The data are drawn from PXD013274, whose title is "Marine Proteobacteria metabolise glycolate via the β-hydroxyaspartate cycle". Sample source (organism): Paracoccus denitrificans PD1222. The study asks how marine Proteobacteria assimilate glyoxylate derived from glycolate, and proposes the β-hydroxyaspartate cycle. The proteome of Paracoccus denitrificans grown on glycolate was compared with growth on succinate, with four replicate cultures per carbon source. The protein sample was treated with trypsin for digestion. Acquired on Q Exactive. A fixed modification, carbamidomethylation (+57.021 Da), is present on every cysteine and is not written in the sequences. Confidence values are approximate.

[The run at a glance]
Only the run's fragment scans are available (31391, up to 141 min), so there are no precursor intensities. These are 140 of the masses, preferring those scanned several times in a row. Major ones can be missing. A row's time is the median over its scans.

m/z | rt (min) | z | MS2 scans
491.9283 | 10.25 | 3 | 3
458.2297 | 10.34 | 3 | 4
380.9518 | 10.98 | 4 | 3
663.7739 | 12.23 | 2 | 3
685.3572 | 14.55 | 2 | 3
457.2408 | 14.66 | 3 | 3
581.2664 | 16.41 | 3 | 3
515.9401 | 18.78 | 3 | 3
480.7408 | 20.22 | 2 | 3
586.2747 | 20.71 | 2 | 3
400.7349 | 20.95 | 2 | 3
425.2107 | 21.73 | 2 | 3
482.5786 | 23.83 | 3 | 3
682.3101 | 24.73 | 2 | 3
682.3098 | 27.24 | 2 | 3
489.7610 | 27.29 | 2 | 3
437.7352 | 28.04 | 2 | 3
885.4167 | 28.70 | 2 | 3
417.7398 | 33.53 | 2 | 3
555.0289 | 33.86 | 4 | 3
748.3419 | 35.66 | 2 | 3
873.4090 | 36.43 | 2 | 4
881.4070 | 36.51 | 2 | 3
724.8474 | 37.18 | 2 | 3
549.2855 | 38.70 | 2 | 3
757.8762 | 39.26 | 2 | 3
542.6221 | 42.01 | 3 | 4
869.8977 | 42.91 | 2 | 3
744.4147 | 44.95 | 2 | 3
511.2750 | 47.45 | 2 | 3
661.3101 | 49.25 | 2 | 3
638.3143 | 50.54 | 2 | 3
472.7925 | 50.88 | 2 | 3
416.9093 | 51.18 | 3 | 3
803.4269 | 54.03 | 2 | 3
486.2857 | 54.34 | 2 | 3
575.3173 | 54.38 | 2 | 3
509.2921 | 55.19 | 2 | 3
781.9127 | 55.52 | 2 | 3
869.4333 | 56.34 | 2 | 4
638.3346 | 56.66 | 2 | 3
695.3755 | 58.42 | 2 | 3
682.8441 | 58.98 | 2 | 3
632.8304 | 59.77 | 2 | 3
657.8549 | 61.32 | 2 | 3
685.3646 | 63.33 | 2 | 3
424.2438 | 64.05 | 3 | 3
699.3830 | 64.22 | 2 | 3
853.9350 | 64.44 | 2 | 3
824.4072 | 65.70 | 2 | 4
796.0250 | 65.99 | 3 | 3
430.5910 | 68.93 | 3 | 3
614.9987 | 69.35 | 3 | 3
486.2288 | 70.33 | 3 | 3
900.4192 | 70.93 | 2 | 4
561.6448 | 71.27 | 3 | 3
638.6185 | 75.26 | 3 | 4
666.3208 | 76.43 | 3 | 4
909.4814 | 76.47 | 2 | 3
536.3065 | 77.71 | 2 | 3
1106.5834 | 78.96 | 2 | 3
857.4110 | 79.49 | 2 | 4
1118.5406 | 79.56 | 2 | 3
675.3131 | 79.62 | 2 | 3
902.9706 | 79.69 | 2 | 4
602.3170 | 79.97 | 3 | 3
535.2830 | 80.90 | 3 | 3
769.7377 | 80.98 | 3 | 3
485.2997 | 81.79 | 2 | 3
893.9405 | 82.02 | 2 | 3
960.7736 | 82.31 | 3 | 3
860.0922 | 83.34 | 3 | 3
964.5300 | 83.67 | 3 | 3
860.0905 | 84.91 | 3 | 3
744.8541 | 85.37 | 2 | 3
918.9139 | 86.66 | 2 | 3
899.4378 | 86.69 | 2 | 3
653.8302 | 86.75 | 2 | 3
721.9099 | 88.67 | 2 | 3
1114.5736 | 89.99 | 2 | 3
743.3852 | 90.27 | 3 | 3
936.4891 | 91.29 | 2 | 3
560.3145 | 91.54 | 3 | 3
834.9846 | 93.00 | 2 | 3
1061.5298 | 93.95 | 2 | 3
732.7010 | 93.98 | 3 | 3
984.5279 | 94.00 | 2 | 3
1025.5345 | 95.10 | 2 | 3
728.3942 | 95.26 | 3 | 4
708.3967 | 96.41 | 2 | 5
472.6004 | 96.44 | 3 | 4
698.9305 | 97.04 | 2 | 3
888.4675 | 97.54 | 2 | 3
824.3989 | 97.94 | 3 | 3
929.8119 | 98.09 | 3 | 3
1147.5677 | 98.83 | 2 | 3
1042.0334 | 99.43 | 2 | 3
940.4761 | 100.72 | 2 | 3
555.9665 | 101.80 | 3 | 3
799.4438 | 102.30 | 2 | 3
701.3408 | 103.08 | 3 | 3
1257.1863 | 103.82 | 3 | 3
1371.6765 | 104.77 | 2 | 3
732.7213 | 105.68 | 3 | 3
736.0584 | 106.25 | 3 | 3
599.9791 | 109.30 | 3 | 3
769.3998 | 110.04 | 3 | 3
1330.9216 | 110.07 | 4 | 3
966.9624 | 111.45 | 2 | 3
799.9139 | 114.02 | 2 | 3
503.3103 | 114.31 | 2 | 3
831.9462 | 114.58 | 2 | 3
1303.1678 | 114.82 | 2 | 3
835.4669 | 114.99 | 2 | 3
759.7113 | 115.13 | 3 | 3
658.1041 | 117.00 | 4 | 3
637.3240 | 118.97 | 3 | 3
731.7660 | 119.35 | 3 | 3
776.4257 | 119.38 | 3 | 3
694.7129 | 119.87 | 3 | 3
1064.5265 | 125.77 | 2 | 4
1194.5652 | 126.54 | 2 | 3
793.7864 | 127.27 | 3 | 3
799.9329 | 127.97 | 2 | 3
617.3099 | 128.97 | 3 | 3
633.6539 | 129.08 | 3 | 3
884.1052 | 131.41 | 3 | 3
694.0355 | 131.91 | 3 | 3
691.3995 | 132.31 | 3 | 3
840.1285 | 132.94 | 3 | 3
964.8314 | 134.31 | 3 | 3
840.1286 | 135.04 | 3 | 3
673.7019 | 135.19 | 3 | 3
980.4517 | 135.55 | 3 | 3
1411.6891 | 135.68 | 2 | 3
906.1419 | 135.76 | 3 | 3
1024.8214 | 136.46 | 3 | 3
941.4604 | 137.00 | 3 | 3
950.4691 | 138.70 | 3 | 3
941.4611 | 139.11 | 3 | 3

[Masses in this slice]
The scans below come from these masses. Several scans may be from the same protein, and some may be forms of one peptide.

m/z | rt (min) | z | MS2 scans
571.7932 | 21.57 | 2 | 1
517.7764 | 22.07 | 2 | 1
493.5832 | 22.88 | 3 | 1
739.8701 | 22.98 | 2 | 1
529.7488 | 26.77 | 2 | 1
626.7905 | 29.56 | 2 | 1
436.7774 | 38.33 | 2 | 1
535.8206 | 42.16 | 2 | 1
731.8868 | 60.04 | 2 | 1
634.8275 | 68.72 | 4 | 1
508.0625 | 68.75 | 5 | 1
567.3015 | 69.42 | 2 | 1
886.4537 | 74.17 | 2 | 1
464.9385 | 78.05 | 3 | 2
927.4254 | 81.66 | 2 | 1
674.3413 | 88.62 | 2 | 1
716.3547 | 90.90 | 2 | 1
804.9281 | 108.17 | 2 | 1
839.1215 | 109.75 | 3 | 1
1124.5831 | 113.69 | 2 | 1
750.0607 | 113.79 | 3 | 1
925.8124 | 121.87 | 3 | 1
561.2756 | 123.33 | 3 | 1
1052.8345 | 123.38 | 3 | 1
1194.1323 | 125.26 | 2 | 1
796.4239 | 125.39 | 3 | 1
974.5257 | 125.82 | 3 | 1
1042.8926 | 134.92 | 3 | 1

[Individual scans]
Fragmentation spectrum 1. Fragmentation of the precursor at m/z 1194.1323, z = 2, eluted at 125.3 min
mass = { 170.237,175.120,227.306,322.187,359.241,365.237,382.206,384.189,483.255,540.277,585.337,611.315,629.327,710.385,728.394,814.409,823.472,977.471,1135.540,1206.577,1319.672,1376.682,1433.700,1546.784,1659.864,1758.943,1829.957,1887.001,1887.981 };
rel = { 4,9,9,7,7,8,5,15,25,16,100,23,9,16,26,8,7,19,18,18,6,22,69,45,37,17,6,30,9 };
Peptide call: TGAATVGAVILGGLASAYGGDPEAIR
Estimated confidence: 99%
Fragment matches: y1 +R (175.120); y3 +AI (359.241); y5 +PE (585.337); y8 +GGD (814.409); y9 +Y (977.471); y11 +SA (1135.540); y12 +A (1206.577); y13 +L (1319.672); y14 +G (1376.682); y15 +G (1433.700); y16 +L (1546.784); y17 +I (1659.864); y18 +V (1758.943); y20 +GA (1887.001); b8 (629.327); b9 +V (728.394); b5-H2O (384.189); b6-H2O (483.255); b7-H2O (540.277); b8-H2O (611.315); b9-H2O (710.385); b10-H2O (823.472)

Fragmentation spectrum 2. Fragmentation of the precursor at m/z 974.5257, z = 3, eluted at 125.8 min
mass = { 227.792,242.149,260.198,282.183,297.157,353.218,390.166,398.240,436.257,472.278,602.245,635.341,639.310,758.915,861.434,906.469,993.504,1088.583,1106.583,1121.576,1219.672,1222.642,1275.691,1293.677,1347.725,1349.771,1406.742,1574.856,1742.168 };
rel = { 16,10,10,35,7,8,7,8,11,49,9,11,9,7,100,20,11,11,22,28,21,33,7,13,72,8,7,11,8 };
Peptide call: ITTGEHPAVSILQPALATFLPEYPDIK
Estimated confidence: 99%
Fragment matches: y2 +IK (260.198); y4 +PD (472.278); y5 +Y (635.341); y7 +PE (861.434); y9 +FL (1121.576); y10 +T (1222.642); y11 +A (1293.677); y12 +L (1406.742); y14 +PA (1574.856); b6 (639.310); b9 +PAV (906.469); b10 +S (993.504); b11 +I (1106.583); b12 +L (1219.672); b13 +Q (1347.725); b11-H2O (1088.583); int. LQ (242.149); int. PAL (282.183); int. QPA (297.157); int. PALA (353.218); int. PEY (390.166); int. PEYPD (602.245)

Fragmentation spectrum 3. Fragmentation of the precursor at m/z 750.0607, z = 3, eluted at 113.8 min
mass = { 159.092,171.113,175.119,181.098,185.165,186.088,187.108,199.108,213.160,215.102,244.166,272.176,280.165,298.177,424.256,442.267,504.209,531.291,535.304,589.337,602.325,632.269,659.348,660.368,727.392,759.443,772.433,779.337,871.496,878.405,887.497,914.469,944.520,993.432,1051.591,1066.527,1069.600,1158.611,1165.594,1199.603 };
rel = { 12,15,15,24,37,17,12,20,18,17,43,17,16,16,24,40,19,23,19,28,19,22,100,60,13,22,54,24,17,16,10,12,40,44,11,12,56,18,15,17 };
Peptide call: LVPFGSDQFVDVGQVAFPTPK
Estimated confidence: 90%
Fragment matches: y2 +PK (244.166); y4 +PT (442.267); y5 +F (589.337); y6 +A (660.368); y7 +V (759.443); y8 +Q (887.497); y9 +G (944.520); y11 +DV (1158.611); b2 +LV (213.160); y4-H2O (424.256); a2 (185.165); int. PFGSD (504.209); int. PFGSDQ (632.269)

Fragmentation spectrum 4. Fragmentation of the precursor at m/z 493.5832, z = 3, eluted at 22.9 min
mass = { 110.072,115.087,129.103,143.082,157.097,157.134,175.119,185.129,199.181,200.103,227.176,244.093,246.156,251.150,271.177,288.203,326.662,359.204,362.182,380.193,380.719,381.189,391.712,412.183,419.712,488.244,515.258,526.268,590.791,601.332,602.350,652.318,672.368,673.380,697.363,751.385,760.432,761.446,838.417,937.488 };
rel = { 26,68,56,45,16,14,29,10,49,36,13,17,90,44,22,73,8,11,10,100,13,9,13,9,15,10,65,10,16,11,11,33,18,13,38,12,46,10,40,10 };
Peptide call: AAGVENVSVHPGDAR
Estimated confidence: 99%
Fragment matches: y1 +R (175.119); y2 +A (246.156); y5 +PGD (515.258); y6 +H (652.318); y6^2 (326.662); y7 +V (751.385); y8 +S (838.417); y8^2 (419.712); y9 +V (937.488); y10^2 +N (526.268); y11^2 +E (590.791); b2 +AA (143.082); b3 +G (200.103); a2 (115.087); int. GV-CO (129.103); int. GV (157.097); int. EN (244.093); imm. H (110.072)

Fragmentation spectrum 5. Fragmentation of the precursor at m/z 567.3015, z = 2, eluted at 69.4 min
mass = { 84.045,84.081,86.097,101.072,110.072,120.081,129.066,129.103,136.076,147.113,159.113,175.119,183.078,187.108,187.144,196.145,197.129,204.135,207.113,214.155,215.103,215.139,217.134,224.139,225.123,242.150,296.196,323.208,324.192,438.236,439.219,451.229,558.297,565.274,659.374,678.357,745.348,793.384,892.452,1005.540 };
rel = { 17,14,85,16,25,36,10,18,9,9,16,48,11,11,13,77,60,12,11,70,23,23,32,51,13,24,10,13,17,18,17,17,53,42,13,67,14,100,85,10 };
Peptide call: QLVDLNFER
Estimated confidence: 99%
Fragment matches: y1 +R (175.119); y3 +FE (451.229); y4 +N (565.274); y5 +L (678.357); y6 +D (793.384); y7 +V (892.452); y8 +L (1005.540); b2 +QL (242.150); b2-H2O (224.139); b2-NH3 (225.123); b3-H2O (323.208); b3-NH3 (324.192); b4-H2O (438.236); b4-NH3 (439.219); a1 (101.072); a2 (214.155); parent-H2O^2 (558.297); int. VD-CO (187.108); int. VD (215.103); imm. E-H2O (84.045); imm. L/I (86.097); imm. F (120.081)

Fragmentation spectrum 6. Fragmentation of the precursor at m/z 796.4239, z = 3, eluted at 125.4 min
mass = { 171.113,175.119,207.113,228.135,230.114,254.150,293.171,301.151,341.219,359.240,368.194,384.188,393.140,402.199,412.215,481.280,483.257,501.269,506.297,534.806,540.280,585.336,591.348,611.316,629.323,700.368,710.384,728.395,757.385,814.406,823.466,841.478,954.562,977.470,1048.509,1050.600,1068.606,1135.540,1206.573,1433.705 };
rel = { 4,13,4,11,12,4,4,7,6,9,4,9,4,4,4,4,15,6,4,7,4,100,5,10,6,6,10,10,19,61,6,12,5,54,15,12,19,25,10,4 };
Same neutral mass as scan 1, at another charge and at about the same time. The peaks in common include scan 1's y1, y3, y5, y8, y9, y11, y12 and y15.
Peptide call: TGAATVGAVILGGLASAYGGDPEAIR
Estimated confidence: 99%
Fragment matches: y1 +R (175.119); y3 +AI (359.240); y5 +PE (585.336); y5^2 (293.171); y6 +D (700.368); y7 +G (757.385); y8 +G (814.406); y9 +Y (977.470); y10 +A (1048.509); y11 +S (1135.540); y12 +A (1206.573); y15 +GGL (1433.705); b3 +TGA (230.114); b4 +A (301.151); b5 +T (402.199); b6 +V (501.269); b8 +GA (629.323); b9 +V (728.395); b10 +I (841.478); b11 +L (954.562); b13 +GG (1068.606); b5-H2O (384.188); b6-H2O (483.257); b7-H2O (540.280); b8-H2O (611.316); b9-H2O (710.384); b10-H2O (823.466); b13-H2O (1050.600); int. AV (171.113); int. VGA (228.135); int. GAVI (341.219); int. YGGD (393.140)

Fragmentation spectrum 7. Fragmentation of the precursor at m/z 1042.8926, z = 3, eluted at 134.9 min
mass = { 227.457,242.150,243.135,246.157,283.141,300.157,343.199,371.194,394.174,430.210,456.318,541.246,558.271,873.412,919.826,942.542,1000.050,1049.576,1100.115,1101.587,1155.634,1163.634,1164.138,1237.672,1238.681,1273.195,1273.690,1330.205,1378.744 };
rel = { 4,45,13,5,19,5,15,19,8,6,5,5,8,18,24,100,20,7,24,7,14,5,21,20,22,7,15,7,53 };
Peptide call: AGLEPNAFQTVDPSGRPIIGFTLSLIGEAR
Estimated confidence: 90%
Fragment matches: y2 +AR (246.157); y11 (1163.634); y18^2 (942.542); y19^2 +D (1000.050); y20^2 +V (1049.576); y21^2 +T (1100.115); y22^2 +Q (1164.138); y23^2 +F (1237.672); y24^2 +A (1273.195); y25^2 +N (1330.205); y26^2 +P (1378.744); b3 +AGL (242.150); b4 +E (371.194); y22-NH3^2 (1155.634); a4 (343.199); int. LE (243.135); int. PNA (283.141); int. GLE (300.157); int. PNAF (430.210); int. PNAFQ (558.271); y24^2 13C (1273.690)

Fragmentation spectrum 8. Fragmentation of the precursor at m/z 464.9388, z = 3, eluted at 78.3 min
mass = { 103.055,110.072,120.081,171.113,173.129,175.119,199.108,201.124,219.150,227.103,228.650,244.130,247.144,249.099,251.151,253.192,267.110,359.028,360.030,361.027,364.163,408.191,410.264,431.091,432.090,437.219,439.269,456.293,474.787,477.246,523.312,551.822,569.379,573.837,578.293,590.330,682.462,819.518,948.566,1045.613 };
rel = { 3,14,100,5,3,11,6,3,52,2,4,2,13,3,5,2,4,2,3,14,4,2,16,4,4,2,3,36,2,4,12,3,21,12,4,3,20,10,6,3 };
Peptide call: FVTPEHLIPLAR
Estimated confidence: 99%
Fragment matches: y1 +R (175.119); y4 +PLA (456.293); y4^2 (228.650); y5 +I (569.379); y6 +L (682.462); y7 +H (819.518); y7^2 (410.264); y8 +E (948.566); y8^2 (474.787); y9 +P (1045.613); y9^2 (523.312); y10^2 +T (573.837); b2 +FV (247.144); y4-NH3 (439.269); a2 (219.150); int. TP-CO (171.113); int. VT-CO (173.129); int. TP (199.108); int. VT (201.124); int. PE (227.103); int. EH-H2O (249.099); int. HL (251.151); int. EH (267.110); int. PEH (364.163); int. PEHL (477.246); int. PEHLI (590.330); imm. H (110.072); imm. F (120.081)

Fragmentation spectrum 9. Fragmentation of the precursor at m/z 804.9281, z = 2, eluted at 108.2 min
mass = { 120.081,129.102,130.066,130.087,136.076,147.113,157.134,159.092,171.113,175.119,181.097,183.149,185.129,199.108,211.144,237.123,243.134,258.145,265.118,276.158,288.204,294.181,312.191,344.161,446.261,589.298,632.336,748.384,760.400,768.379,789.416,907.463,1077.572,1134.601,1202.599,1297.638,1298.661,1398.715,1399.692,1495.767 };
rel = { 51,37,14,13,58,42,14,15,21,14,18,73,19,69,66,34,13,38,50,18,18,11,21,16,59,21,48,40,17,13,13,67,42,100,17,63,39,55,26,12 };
Peptide call: LPTYGGIFQWGLEK
Estimated confidence: 99%
Fragment matches: y1 +K (147.113); y2 +E (276.158); y4 +GL (446.261); y5 +W (632.336); y6 +Q (760.400); y7 +F (907.463); y9 +GI (1077.572); y10 +G (1134.601); y11 +Y (1297.638); y12 +T (1398.715); y13 +P (1495.767); y13^2 (748.384); b2 +LP (211.144); b3 +T (312.191); b6 +YGG (589.298); y1-H2O (129.102); y1-NH3 (130.087); y2-H2O (258.145); b3-H2O (294.181); b11-H2O (1202.599); a2 (183.149); int. GI (171.113); int. PT-H2O (181.097); int. PT (199.108); int. TY-CO (237.123); int. LE (243.134); int. TY (265.118); imm. F (120.081); imm. Y (136.076); imm. W (159.092)

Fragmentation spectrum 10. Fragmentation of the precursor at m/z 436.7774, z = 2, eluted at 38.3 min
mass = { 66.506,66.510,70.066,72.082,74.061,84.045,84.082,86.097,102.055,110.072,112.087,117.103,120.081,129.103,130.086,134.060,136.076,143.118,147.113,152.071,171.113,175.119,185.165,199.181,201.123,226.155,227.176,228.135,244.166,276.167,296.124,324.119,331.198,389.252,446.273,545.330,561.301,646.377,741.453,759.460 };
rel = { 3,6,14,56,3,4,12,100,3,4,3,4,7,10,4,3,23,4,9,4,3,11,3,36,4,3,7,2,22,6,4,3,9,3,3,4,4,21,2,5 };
Peptide call: LLTTISPK
Estimated confidence: 99%
Fragment matches: y1 +K (147.113); y2 +P (244.166); y3 +S (331.198); y5 +TI (545.330); y6 +T (646.377); y7 +L (759.460); b2 +LL (227.176); y1-H2O (129.103); y1-NH3 (130.086); y2-H2O (226.155); y7-H2O (741.453); a2 (199.181); int. IS (201.123); imm. P (70.066); imm. T (74.061); imm. K-NH3 (84.082); imm. L/I (86.097)

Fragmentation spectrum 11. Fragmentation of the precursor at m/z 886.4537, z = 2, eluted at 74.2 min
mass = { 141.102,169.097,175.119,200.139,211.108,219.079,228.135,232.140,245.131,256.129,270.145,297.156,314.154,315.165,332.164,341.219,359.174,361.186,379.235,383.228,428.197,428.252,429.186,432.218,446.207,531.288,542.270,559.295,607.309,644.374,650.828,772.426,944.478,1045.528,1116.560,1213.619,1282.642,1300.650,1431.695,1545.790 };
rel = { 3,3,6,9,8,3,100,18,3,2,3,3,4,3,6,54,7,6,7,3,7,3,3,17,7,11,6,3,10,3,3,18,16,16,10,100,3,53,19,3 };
Peptide call: INLMSPATGDQLVAEGR
Estimated confidence: 99%
Fragment matches: y1 +R (175.119); y2 +G (232.140); y3 +E (361.186); y4 +A (432.218); y5 +V (531.288); y6 +L (644.374); y7 +Q (772.426); y9 +GD (944.478); y10 +T (1045.528); y11 +A (1116.560); y12 +P (1213.619); y12^2 (607.309); y13 +S (1300.650); y13^2 (650.828); y14 +M (1431.695); b2 +IN (228.135); b3 +L (341.219); b5 +MS (559.295); y13-H2O (1282.642); b2-NH3 (211.108); b5-NH3 (542.270); a2 (200.139); int. PA-CO (141.102); int. PA (169.097); int. MS (219.079); int. LM (245.131); int. SPA (256.129); int. PAT (270.145); int. LMS-H2O (314.154); int. LMS (332.164); int. NLM (359.174); int. NLMS (446.207)

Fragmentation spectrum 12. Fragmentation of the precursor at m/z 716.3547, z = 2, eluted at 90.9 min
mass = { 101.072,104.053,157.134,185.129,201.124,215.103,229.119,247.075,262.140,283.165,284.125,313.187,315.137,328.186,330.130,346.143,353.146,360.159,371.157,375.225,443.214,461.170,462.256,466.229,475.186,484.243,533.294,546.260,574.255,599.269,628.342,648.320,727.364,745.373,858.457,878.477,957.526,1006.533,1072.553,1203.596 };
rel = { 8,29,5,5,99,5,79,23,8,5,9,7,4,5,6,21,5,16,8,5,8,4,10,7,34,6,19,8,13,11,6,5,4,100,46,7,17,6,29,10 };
Peptide call: DLMDVLPDASIDK
Estimated confidence: 99%
Fragment matches: y2 +DK (262.140); y3 +I (375.225); y4 +S (462.256); y5 +A (533.294); y6 +D (648.320); y7 +P (745.373); y8 +L (858.457); y9 +V (957.526); y10 +D (1072.553); y11 +M (1203.596); b2 +DL (229.119); b3 +M (360.159); b4 +D (475.186); b5 +V (574.255); y7-H2O (727.364); a2 (201.124); a5 (546.260); int. DV (215.103); int. MD (247.075); int. PDA (284.125); int. DVL (328.186); int. MDV (346.143); int. PDAS (371.157); int. PDASI (484.243); int. PDASID (599.269); imm. M (104.053)

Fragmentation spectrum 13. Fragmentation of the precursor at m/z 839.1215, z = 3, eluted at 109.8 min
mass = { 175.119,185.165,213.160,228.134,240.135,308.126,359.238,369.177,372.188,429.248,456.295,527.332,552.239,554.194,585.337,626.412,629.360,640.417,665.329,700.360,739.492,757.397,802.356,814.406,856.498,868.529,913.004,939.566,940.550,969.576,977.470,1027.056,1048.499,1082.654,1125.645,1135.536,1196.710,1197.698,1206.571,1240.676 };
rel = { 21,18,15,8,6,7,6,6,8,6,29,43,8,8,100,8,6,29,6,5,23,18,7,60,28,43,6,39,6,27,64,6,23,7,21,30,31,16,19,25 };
Relative to scan 1, this peptide measures about 128.09 Da heavier. Recurring here: that scan's y1, y3, y5, y8, y9, y11 and y12. Shifted by that mass: that scan's b9 to 856.498 (b10 here).
Peptide call: KTGAATVGAVILGGLASAYGGDPEAIR
Estimated confidence: 99%
Fragment matches: y1 +R (175.119); y3 +AI (359.238); y5 +PE (585.337); y6 +D (700.360); y7 +G (757.397); y8 +G (814.406); y9 +Y (977.470); y10 +A (1048.499); y11 +S (1135.536); y12 +A (1206.571); b5 (429.248); b7 +TV (629.360); b10 +GAV (856.498); b11 +I (969.576); b12 +L (1082.654); b14 +GG (1196.710); int. VI-CO (185.165); int. VI (213.160); int. VGA (228.134)

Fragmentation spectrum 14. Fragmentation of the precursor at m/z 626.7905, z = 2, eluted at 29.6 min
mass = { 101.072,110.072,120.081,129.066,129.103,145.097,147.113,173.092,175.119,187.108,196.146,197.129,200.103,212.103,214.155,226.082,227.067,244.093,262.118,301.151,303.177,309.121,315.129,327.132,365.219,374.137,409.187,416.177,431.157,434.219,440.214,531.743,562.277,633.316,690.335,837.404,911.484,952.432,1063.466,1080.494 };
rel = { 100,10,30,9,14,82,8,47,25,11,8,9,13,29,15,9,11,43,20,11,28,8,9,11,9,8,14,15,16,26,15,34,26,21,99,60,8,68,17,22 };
Peptide call: TAQDFGAQMGAR
Estimated confidence: 99%
Fragment matches: y1 +R (175.119); y3 +GA (303.177); y4 +M (434.219); y5 +Q (562.277); y6 +A (633.316); y7 +G (690.335); y8 +F (837.404); y9 +D (952.432); y10 +Q (1080.494); b2 +TA (173.092); b3 +Q (301.151); b4 +D (416.177); y10-NH3 (1063.466); y10-H2O^2 (531.743); a2 (145.097); int. GA (129.066); int. AQ (200.103); int. QD (244.093); int. AQD (315.129); imm. Q (101.072); imm. F (120.081)

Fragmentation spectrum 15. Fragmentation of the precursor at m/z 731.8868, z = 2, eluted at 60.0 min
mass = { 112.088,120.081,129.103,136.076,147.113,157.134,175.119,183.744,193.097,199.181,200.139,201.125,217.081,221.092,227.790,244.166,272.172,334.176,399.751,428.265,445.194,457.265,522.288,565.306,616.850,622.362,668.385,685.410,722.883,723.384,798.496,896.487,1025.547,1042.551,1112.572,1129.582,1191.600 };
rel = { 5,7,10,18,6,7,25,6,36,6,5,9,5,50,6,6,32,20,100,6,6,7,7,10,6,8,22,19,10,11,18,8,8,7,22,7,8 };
Peptide call: GYLSEDLGSLRPR
Estimated confidence: 99%
Fragment matches: y1 +R (175.119); y2 +P (272.172); y6 (685.410); y7 +L (798.496); y7^2 (399.751); y8^2 +D (457.265); y10^2 +SE (565.306); b2 +GY (221.092); b3 +L (334.176); b11 (1191.600); y6-NH3 (668.385); y8-NH3 (896.487); y9-NH3 (1025.547); y10-NH3 (1112.572); a2 (193.097); parent-H2O^2 (722.883); int. LS (201.125); int. SE (217.081); int. LSED (445.194); imm. R-NH3 (112.088); imm. Y (136.076); parent-H2O^2 13C (723.384)

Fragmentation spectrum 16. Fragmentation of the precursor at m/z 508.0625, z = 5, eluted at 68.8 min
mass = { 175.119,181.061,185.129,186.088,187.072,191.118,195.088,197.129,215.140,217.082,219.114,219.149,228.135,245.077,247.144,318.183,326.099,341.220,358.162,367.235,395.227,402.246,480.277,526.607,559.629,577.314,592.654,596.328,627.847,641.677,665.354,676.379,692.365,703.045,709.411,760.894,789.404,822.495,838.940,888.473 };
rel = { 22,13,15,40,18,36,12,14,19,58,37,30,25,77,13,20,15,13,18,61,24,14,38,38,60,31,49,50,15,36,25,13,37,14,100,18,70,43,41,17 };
Peptide call: NADELAFVVGHEASHHILGHINR
Estimated confidence: 99%
Fragment matches: y1 +R (175.119); y3 +IN (402.246); y5 +GH (596.328); y6 +L (709.411); y7 +I (822.495); y8^2 +H (480.277); y11^2 +ASH (627.847); y12^2 +E (692.365); y13^2 +H (760.894); y14^2 +G (789.404); y14^3 (526.607); y15^2 +V (838.940); y15^3 (559.629); y16^2 +V (888.473); y16^3 (592.654); y17^3 +F (641.677); y18^3 +A (665.354); y19^3 +L (703.045); b2 +NA (186.088); int. LA (185.129); int. AD (187.072); int. AF-CO (191.118); int. GH (195.088); int. DE-CO (217.082); int. AF (219.114); int. FV-CO (219.149); int. IN (228.135); int. DE (245.077); int. FV (247.144); int. AFV (318.183); int. DEL (358.162)

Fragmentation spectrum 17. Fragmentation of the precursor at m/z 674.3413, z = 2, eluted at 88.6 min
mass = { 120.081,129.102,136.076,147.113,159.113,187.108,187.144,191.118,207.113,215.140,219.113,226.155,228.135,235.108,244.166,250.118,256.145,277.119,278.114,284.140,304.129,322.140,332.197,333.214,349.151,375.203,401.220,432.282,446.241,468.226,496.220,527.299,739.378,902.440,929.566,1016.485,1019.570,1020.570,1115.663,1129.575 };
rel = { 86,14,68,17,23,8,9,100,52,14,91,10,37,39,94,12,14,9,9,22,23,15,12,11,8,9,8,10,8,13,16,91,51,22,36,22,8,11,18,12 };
Peptide call: AFLNYPDPWPK
Estimated confidence: 99%
Fragment matches: y1 +K (147.113); y2 +P (244.166); y4 +PW (527.299); y6 +PD (739.378); y7 +Y (902.440); y8 +N (1016.485); y9 +L (1129.575); b2 +AF (219.113); b3 +L (332.197); b4 +N (446.241); y1-H2O (129.102); y2-H2O (226.155); a2 (191.118); int. LN (228.135); int. NY-CO (250.118); int. PW-CO (256.145); int. NY (278.114); int. PW (284.140); int. FLN (375.203); int. PDPW (496.220); imm. F (120.081); imm. Y (136.076)

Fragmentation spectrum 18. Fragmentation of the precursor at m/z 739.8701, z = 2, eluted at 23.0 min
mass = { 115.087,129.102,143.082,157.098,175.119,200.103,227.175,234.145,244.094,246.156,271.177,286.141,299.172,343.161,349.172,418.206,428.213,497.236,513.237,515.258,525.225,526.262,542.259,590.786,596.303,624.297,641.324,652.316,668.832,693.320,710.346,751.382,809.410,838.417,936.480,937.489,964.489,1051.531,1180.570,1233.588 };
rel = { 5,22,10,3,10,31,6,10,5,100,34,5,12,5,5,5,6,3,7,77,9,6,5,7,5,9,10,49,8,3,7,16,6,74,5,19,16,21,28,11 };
The same neutral mass as scan 4, in a different charge state and at about the same time. The peaks in common include that scan's y2, y5, y6, y7, y8, y9, y10^2 and y11^2.
Peptide call: AAGVENVSVHPGDAR
Estimated confidence: 99%
Fragment matches: y1 +R (175.119); y2 +A (246.156); y4 +GD (418.206); y5 +P (515.258); y6 +H (652.316); y7 +V (751.382); y8 +S (838.417); y9 +V (937.489); y10 +N (1051.531); y10^2 (526.262); y11 +E (1180.570); y11^2 (590.786); y13^2 +GV (668.832); b2 +AA (143.082); b3 +G (200.103); b4 +V (299.172); b5 +E (428.213); b6 +N (542.259); b7 +V (641.324); b10 +SVH (964.489); b13 +PGD (1233.588); b6-NH3 (525.225); b7-NH3 (624.297); b8-H2O (710.346); b9-H2O (809.410); a2 (115.087); a4 (271.177); int. GV-CO (129.102); int. GV (157.098); int. EN (244.094); int. GVE (286.141); int. VEN (343.161)

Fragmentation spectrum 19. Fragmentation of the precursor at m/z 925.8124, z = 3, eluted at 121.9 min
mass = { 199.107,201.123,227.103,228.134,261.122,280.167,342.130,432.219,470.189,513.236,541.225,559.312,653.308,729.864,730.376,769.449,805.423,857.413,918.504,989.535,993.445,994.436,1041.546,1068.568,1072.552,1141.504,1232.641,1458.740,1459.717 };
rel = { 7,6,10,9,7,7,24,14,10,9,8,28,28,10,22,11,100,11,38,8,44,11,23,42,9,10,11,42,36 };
Peptide call: VACALDGLGIAYLPEDQALPYIAEGR
Estimated confidence: 90%
Fragment matches: y4 (432.219); y7 +PYI (805.423); y8 +L (918.504); y9 +A (989.535); y10^2 +Q (559.312); y11 +D (1232.641); y13 +PE (1458.740); y13^2 (729.864); b9 (857.413); b11 +IA (1041.546); int. PE-CO (199.107); int. PE (227.103); int. GLG (228.134); int. PY (261.122); int. PED (342.130); int. PEDQ (470.189); int. PEDQA (541.225)

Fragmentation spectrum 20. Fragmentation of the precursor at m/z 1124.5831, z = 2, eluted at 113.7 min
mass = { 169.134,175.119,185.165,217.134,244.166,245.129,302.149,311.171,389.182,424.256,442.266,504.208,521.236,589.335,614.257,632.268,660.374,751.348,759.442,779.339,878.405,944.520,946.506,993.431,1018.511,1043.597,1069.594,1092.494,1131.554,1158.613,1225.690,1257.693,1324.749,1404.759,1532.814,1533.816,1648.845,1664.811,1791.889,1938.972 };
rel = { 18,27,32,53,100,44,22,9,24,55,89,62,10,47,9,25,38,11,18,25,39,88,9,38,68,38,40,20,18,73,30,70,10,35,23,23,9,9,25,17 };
Same neutral mass as scan 3, in a different charge state and at about the same time. The peaks in common include scan 3's y2, y4, y5, y6, y7, y9 and y11.
Peptide call: LVPFGSDQFVDVGQVAFPTPK
Estimated confidence: 99%
Fragment matches: y2 +PK (244.166); y4 +PT (442.266); y5 +F (589.335); y6 +A (660.374); y7 +V (759.442); y9 +GQ (944.520); y10 +V (1043.597); y11 +D (1158.613); y12 +V (1257.693); y13 +F (1404.759); y14 +Q (1532.814); y17 +GSD (1791.889); y18 +F (1938.972); y19^2 +P (1018.511); y4-H2O (424.256); a2 (185.165); int. PF-CO (217.134); int. PF (245.129); int. PFG (302.149); int. PFGS (389.182); int. PFGSD (504.208); int. PFGSDQ (632.268); y14 13C (1533.816)

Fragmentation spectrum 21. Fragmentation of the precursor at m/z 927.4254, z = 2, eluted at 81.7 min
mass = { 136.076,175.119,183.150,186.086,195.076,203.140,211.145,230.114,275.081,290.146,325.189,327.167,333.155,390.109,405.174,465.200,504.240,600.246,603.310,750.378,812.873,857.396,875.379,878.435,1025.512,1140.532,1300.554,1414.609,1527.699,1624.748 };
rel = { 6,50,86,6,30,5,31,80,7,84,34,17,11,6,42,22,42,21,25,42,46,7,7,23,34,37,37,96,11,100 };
Peptide call: TQPINCDFQFVVDDR
Estimated confidence: 99%
Fragment matches: y1 +R (175.119); y2 +D (290.146); y3 +D (405.174); y4 +V (504.240); y5 +V (603.310); y6 +F (750.378); y7 +Q (878.435); y8 +F (1025.512); y9 +D (1140.532); y10 +C (1300.554); y11 +N (1414.609); y12 +I (1527.699); y13 +P (1624.748); y13^2 (812.873); b2 +TQ (230.114); b3 +P (327.167); int. PI-CO (183.150); int. PI (211.145); int. NC (275.081); int. PIN (325.189); int. NCD (390.109); int. PINCD (600.246)

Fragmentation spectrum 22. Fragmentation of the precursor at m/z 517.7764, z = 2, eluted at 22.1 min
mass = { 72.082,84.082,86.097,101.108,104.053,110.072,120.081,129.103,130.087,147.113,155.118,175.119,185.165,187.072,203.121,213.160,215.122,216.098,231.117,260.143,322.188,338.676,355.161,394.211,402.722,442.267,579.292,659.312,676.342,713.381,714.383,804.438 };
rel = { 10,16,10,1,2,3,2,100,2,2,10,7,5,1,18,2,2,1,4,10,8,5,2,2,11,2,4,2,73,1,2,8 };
Peptide call: VMKPGAEFR
Estimated confidence: 99%
Fragment matches: y1 +R (175.119); y2 +F (322.188); y5 +GAE (579.292); y6 +P (676.342); y6^2 (338.676); y7 +K (804.438); y7^2 (402.722); b2 +VM (231.117); y6-NH3 (659.312); y7-NH3^2 (394.211); a2 (203.121); int. MK (260.143); int. PGAE (355.161); imm. V (72.082); imm. K-NH3 (84.082); imm. K (101.108); imm. M (104.053); imm. F (120.081)

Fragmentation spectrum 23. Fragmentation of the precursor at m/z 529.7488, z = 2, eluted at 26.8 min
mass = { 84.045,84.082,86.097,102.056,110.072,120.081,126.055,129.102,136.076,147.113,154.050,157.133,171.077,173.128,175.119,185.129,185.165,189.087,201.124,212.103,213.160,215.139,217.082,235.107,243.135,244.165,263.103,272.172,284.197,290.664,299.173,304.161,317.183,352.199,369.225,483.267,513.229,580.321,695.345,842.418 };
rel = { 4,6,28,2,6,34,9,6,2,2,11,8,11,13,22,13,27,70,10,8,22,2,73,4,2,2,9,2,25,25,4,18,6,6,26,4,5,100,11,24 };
Peptide call: SEFDPNPPR
Estimated confidence: 99%
Fragment matches: y1 +R (175.119); y2 +P (272.172); y3 +P (369.225); y4 +N (483.267); y5 +P (580.321); y5^2 (290.664); y6 +D (695.345); y7 +F (842.418); b2 +SE (217.082); y3-NH3 (352.199); a2 (189.087); int. PN (212.103); int. FD-CO (235.107); int. FD (263.103); imm. E-H2O (84.045); imm. E (102.056); imm. F (120.081)

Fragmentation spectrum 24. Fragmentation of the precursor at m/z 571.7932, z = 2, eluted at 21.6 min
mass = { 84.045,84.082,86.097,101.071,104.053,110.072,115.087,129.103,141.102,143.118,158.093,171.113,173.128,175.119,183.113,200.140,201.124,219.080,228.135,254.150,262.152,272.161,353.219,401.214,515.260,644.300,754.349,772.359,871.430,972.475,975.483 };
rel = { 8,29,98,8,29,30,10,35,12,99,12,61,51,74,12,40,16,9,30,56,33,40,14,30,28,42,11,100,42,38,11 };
Peptide call: GITVQENPER
Estimated confidence: 99%
Fragment matches: y1 +R (175.119); y3 +PE (401.214); y4 +N (515.260); y5 +E (644.300); y6 +Q (772.359); y7 +V (871.430); y8 +T (972.475); b2 +GI (171.113); b3 +T (272.161); y1-NH3 (158.093); y6-H2O (754.349); b3-H2O (254.150); b4-H2O (353.219); a2 (143.118); int. TV-CO (173.128); int. TV-H2O (183.113); int. VQ-CO (200.140); int. TV (201.124); int. VQ (228.135); imm. E-H2O (84.045); imm. L/I (86.097); imm. Q (101.071)

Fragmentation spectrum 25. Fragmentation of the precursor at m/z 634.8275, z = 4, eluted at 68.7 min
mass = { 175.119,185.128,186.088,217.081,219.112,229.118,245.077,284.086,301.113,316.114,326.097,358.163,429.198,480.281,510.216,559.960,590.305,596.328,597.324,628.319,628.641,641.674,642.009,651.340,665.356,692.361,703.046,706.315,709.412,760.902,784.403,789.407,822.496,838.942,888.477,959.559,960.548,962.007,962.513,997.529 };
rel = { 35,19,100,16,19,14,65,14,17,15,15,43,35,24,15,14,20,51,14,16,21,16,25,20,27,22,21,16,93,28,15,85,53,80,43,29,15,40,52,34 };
Same neutral mass as scan 16, at another charge and at about the same time. Recurring here: that scan's y12^2, y13^2, y14^2, y15^2, y16^2, y17^3, y18^3 and y19^3.
Peptide call: NADELAFVVGHEASHHILGHINR
Estimated confidence: 99%
Fragment matches: y1 +R (175.119); y5 (596.328); y6 +L (709.412); y7 +I (822.496); y8 +H (959.559); y8^2 (480.281); y12^2 (692.361); y13^2 +H (760.902); y14^2 +G (789.407); y15^2 +V (838.942); y16^2 +V (888.477); y17^2 +F (962.007); y17^3 (641.674); y18^2 +A (997.529); y18^3 (665.356); y19^3 +L (703.046); y21^3 +DE (784.403); b2 +NA (186.088); b3 +D (301.113); b3-NH3 (284.086); int. LA (185.128); int. DE-CO (217.081); int. AF (219.112); int. DE (245.077); int. ADE (316.114); int. DEL (358.163); int. ADEL (429.198); y17^3 13C (642.009); y17^2 13C (962.513)

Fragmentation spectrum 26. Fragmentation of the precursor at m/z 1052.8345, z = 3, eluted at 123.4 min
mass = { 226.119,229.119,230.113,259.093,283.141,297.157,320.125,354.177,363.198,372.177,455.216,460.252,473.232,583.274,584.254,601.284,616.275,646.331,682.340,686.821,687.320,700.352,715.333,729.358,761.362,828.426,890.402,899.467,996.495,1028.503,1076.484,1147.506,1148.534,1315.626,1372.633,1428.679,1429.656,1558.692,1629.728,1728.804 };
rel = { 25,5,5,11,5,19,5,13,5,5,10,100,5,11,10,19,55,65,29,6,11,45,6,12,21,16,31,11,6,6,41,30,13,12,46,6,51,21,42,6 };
Peptide call: QTLEEVPQAGFDLVAEGPQAWEDWPSTR
Estimated confidence: 99%
Fragment matches: y3 +STR (363.198); y4 +P (460.252); y5 +W (646.331); y6 +D (761.362); y7 +E (890.402); y8 +W (1076.484); y9 +A (1147.506); y11 +PQ (1372.633); y11^2 (686.821); y12 +G (1429.656); y12^2 (715.333); y13 +E (1558.692); y14 +A (1629.728); y15 +V (1728.804); b2 +QT (230.113); b5 +LEE (601.284); b6 +V (700.352); b9 +PQA (996.495); b12 +GFD (1315.626); y6-H2O^2 (372.177); b4-NH3 (455.216); b5-H2O (583.274); b5-NH3 (584.254); b6-H2O (682.340); int. PQ (226.119); int. EV (229.119); int. EE (259.093); int. GPQ (283.141); int. PQA (297.157); int. GFD (320.125); int. PQAG (354.177); int. PQAGFD (616.275)

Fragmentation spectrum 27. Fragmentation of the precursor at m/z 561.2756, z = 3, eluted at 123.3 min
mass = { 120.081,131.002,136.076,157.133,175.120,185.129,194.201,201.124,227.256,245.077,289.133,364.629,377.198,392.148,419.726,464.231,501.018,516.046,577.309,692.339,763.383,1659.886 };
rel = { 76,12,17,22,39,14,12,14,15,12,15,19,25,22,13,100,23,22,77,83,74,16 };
Peptide call: FDEIETALADLSAMR
Estimated confidence: 99%
Fragment matches: y1 +R (175.120); y3 +AM (377.198); y4 +S (464.231); y5 +L (577.309); y6 +D (692.339); y7 +A (763.383); b3 +FDE (392.148); y2-NH3 (289.133); int. AL-CO (157.133); int. AL (185.129); int. LS (201.124); int. DE (245.077); imm. F (120.081)

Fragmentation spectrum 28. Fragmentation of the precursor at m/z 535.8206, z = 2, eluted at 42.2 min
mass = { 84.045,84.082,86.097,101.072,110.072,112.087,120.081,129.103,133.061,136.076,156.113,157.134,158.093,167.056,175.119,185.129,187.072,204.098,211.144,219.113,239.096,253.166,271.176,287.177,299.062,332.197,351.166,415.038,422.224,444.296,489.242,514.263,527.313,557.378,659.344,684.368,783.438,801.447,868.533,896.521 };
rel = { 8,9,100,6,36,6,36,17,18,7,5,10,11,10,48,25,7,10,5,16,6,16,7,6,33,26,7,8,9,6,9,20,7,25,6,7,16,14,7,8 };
Peptide call: LREDLGVLR
Estimated confidence: 99%
Fragment matches: y1 +R (175.119); y4 +GVL (444.296); y5 +L (557.378); y7 +ED (801.447); b4 (514.263); b6 +LG (684.368); b7 +V (783.438); b8 +L (896.521); y1-NH3 (158.093); y2-NH3 (271.176); b2-NH3 (253.166); a8 (868.533); parent-NH3^2 (527.313); imm. E-H2O (84.045); imm. L/I (86.097); imm. R-NH3 (112.087)

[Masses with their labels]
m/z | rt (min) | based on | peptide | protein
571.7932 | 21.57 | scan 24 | GITVQENPER | trmB
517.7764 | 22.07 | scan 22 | VMKPGAEFR | trmB
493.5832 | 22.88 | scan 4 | AAGVENVSVHPGDAR | trmB
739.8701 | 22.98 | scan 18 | AAGVENVSVHPGDAR | trmB
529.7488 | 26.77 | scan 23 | SEFDPNPPR | trmB
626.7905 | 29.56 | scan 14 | TAQDFGAQMGAR | Peptidase M48, Ste24p (A1B420)
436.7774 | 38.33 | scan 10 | LLTTISPK | Transcriptional regulator, LysR family (A1B724)
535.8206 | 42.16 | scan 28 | LREDLGVLR | Cell division protein FtsL (A1AZK2)
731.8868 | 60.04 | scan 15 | GYLSEDLGSLRPR | trmB
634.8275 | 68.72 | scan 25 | NADELAFVVGHEASHHILGHINR | Peptidase M48, Ste24p (A1B420)
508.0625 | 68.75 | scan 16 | NADELAFVVGHEASHHILGHINR | Peptidase M48, Ste24p (A1B420)
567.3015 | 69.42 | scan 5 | QLVDLNFER | Cell division protein FtsL (A1AZK2)
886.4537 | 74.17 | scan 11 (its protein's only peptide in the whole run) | INLMSPATGDQLVAEGR | Medium/long-chain acyl-CoA thioesterase YigI (A1AZW0) (rests on one peptide)
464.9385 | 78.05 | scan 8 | FVTPEHLIPLAR | trmB
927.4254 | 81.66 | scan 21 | TQPINCDFQFVVDDR | Peptidase M48, Ste24p (A1B420)
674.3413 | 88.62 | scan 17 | AFLNYPDPWPK | trmB
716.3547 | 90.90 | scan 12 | DLMDVLPDASIDK | trmB
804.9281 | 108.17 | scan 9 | LPTYGGIFQWGLEK | Transcriptional regulator, LysR family (A1B724)
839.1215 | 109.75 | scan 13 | KTGAATVGAVILGGLASAYGGDPEAIR | Peptidase M48, Ste24p (A1B420)
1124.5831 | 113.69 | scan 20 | LVPFGSDQFVDVGQVAFPTPK | Cell division protein FtsL (A1AZK2)
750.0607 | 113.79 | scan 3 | LVPFGSDQFVDVGQVAFPTPK | Cell division protein FtsL (A1AZK2)
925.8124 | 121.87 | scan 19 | VACALDGLGIAYLPEDQALPYIAEGR | Transcriptional regulator, LysR family (A1B724)
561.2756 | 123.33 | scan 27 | FDEIETALADLSAMR | Transcriptional regulator, LysR family (A1B724)
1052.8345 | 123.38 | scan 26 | QTLEEVPQAGFDLVAEGPQAWEDWPSTR | trmB
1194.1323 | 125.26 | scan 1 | TGAATVGAVILGGLASAYGGDPEAIR | Peptidase M48, Ste24p (A1B420)
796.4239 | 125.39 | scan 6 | TGAATVGAVILGGLASAYGGDPEAIR | Peptidase M48, Ste24p (A1B420)
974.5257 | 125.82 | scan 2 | ITTGEHPAVSILQPALATFLPEYPDIK | Transcriptional regulator, LysR family (A1B724)
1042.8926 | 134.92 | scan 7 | AGLEPNAFQTVDPSGRPIIGFTLSLIGEAR | Peptidase M48, Ste24p (A1B420)

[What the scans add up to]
- Scans 1, 6, 7, 13, 14, 16, 21 and 25: 6 peptides of Peptidase M48, Ste24p (Pden_2172, A1B420). These scans cover residues 92-198 of its 267 residues.
- Scans 2, 9, 10, 19 and 27: 5 peptides of Transcriptional regulator, LysR family (Pden_3237, A1B724). These scans cover residues 67-89, 98-124, 197-210 and 232-257 of its 297 residues.
- Scans 3, 5, 20 and 28: 3 peptides of Cell division protein FtsL (Pden_0584, A1AZK2). These scans cover residues 44-52, 66-74 and 77-97 of its 127 residues.
- Scans 4, 8, 12, 15, 17, 18, 22, 23, 24 and 26: 9 peptides of tRNA (guanine-N(7)-)-methyltransferase (trmB, A1B475). These scans cover residues 2-10, 28-50, 108-146, 154-174 and 185-212 of its 233 residues.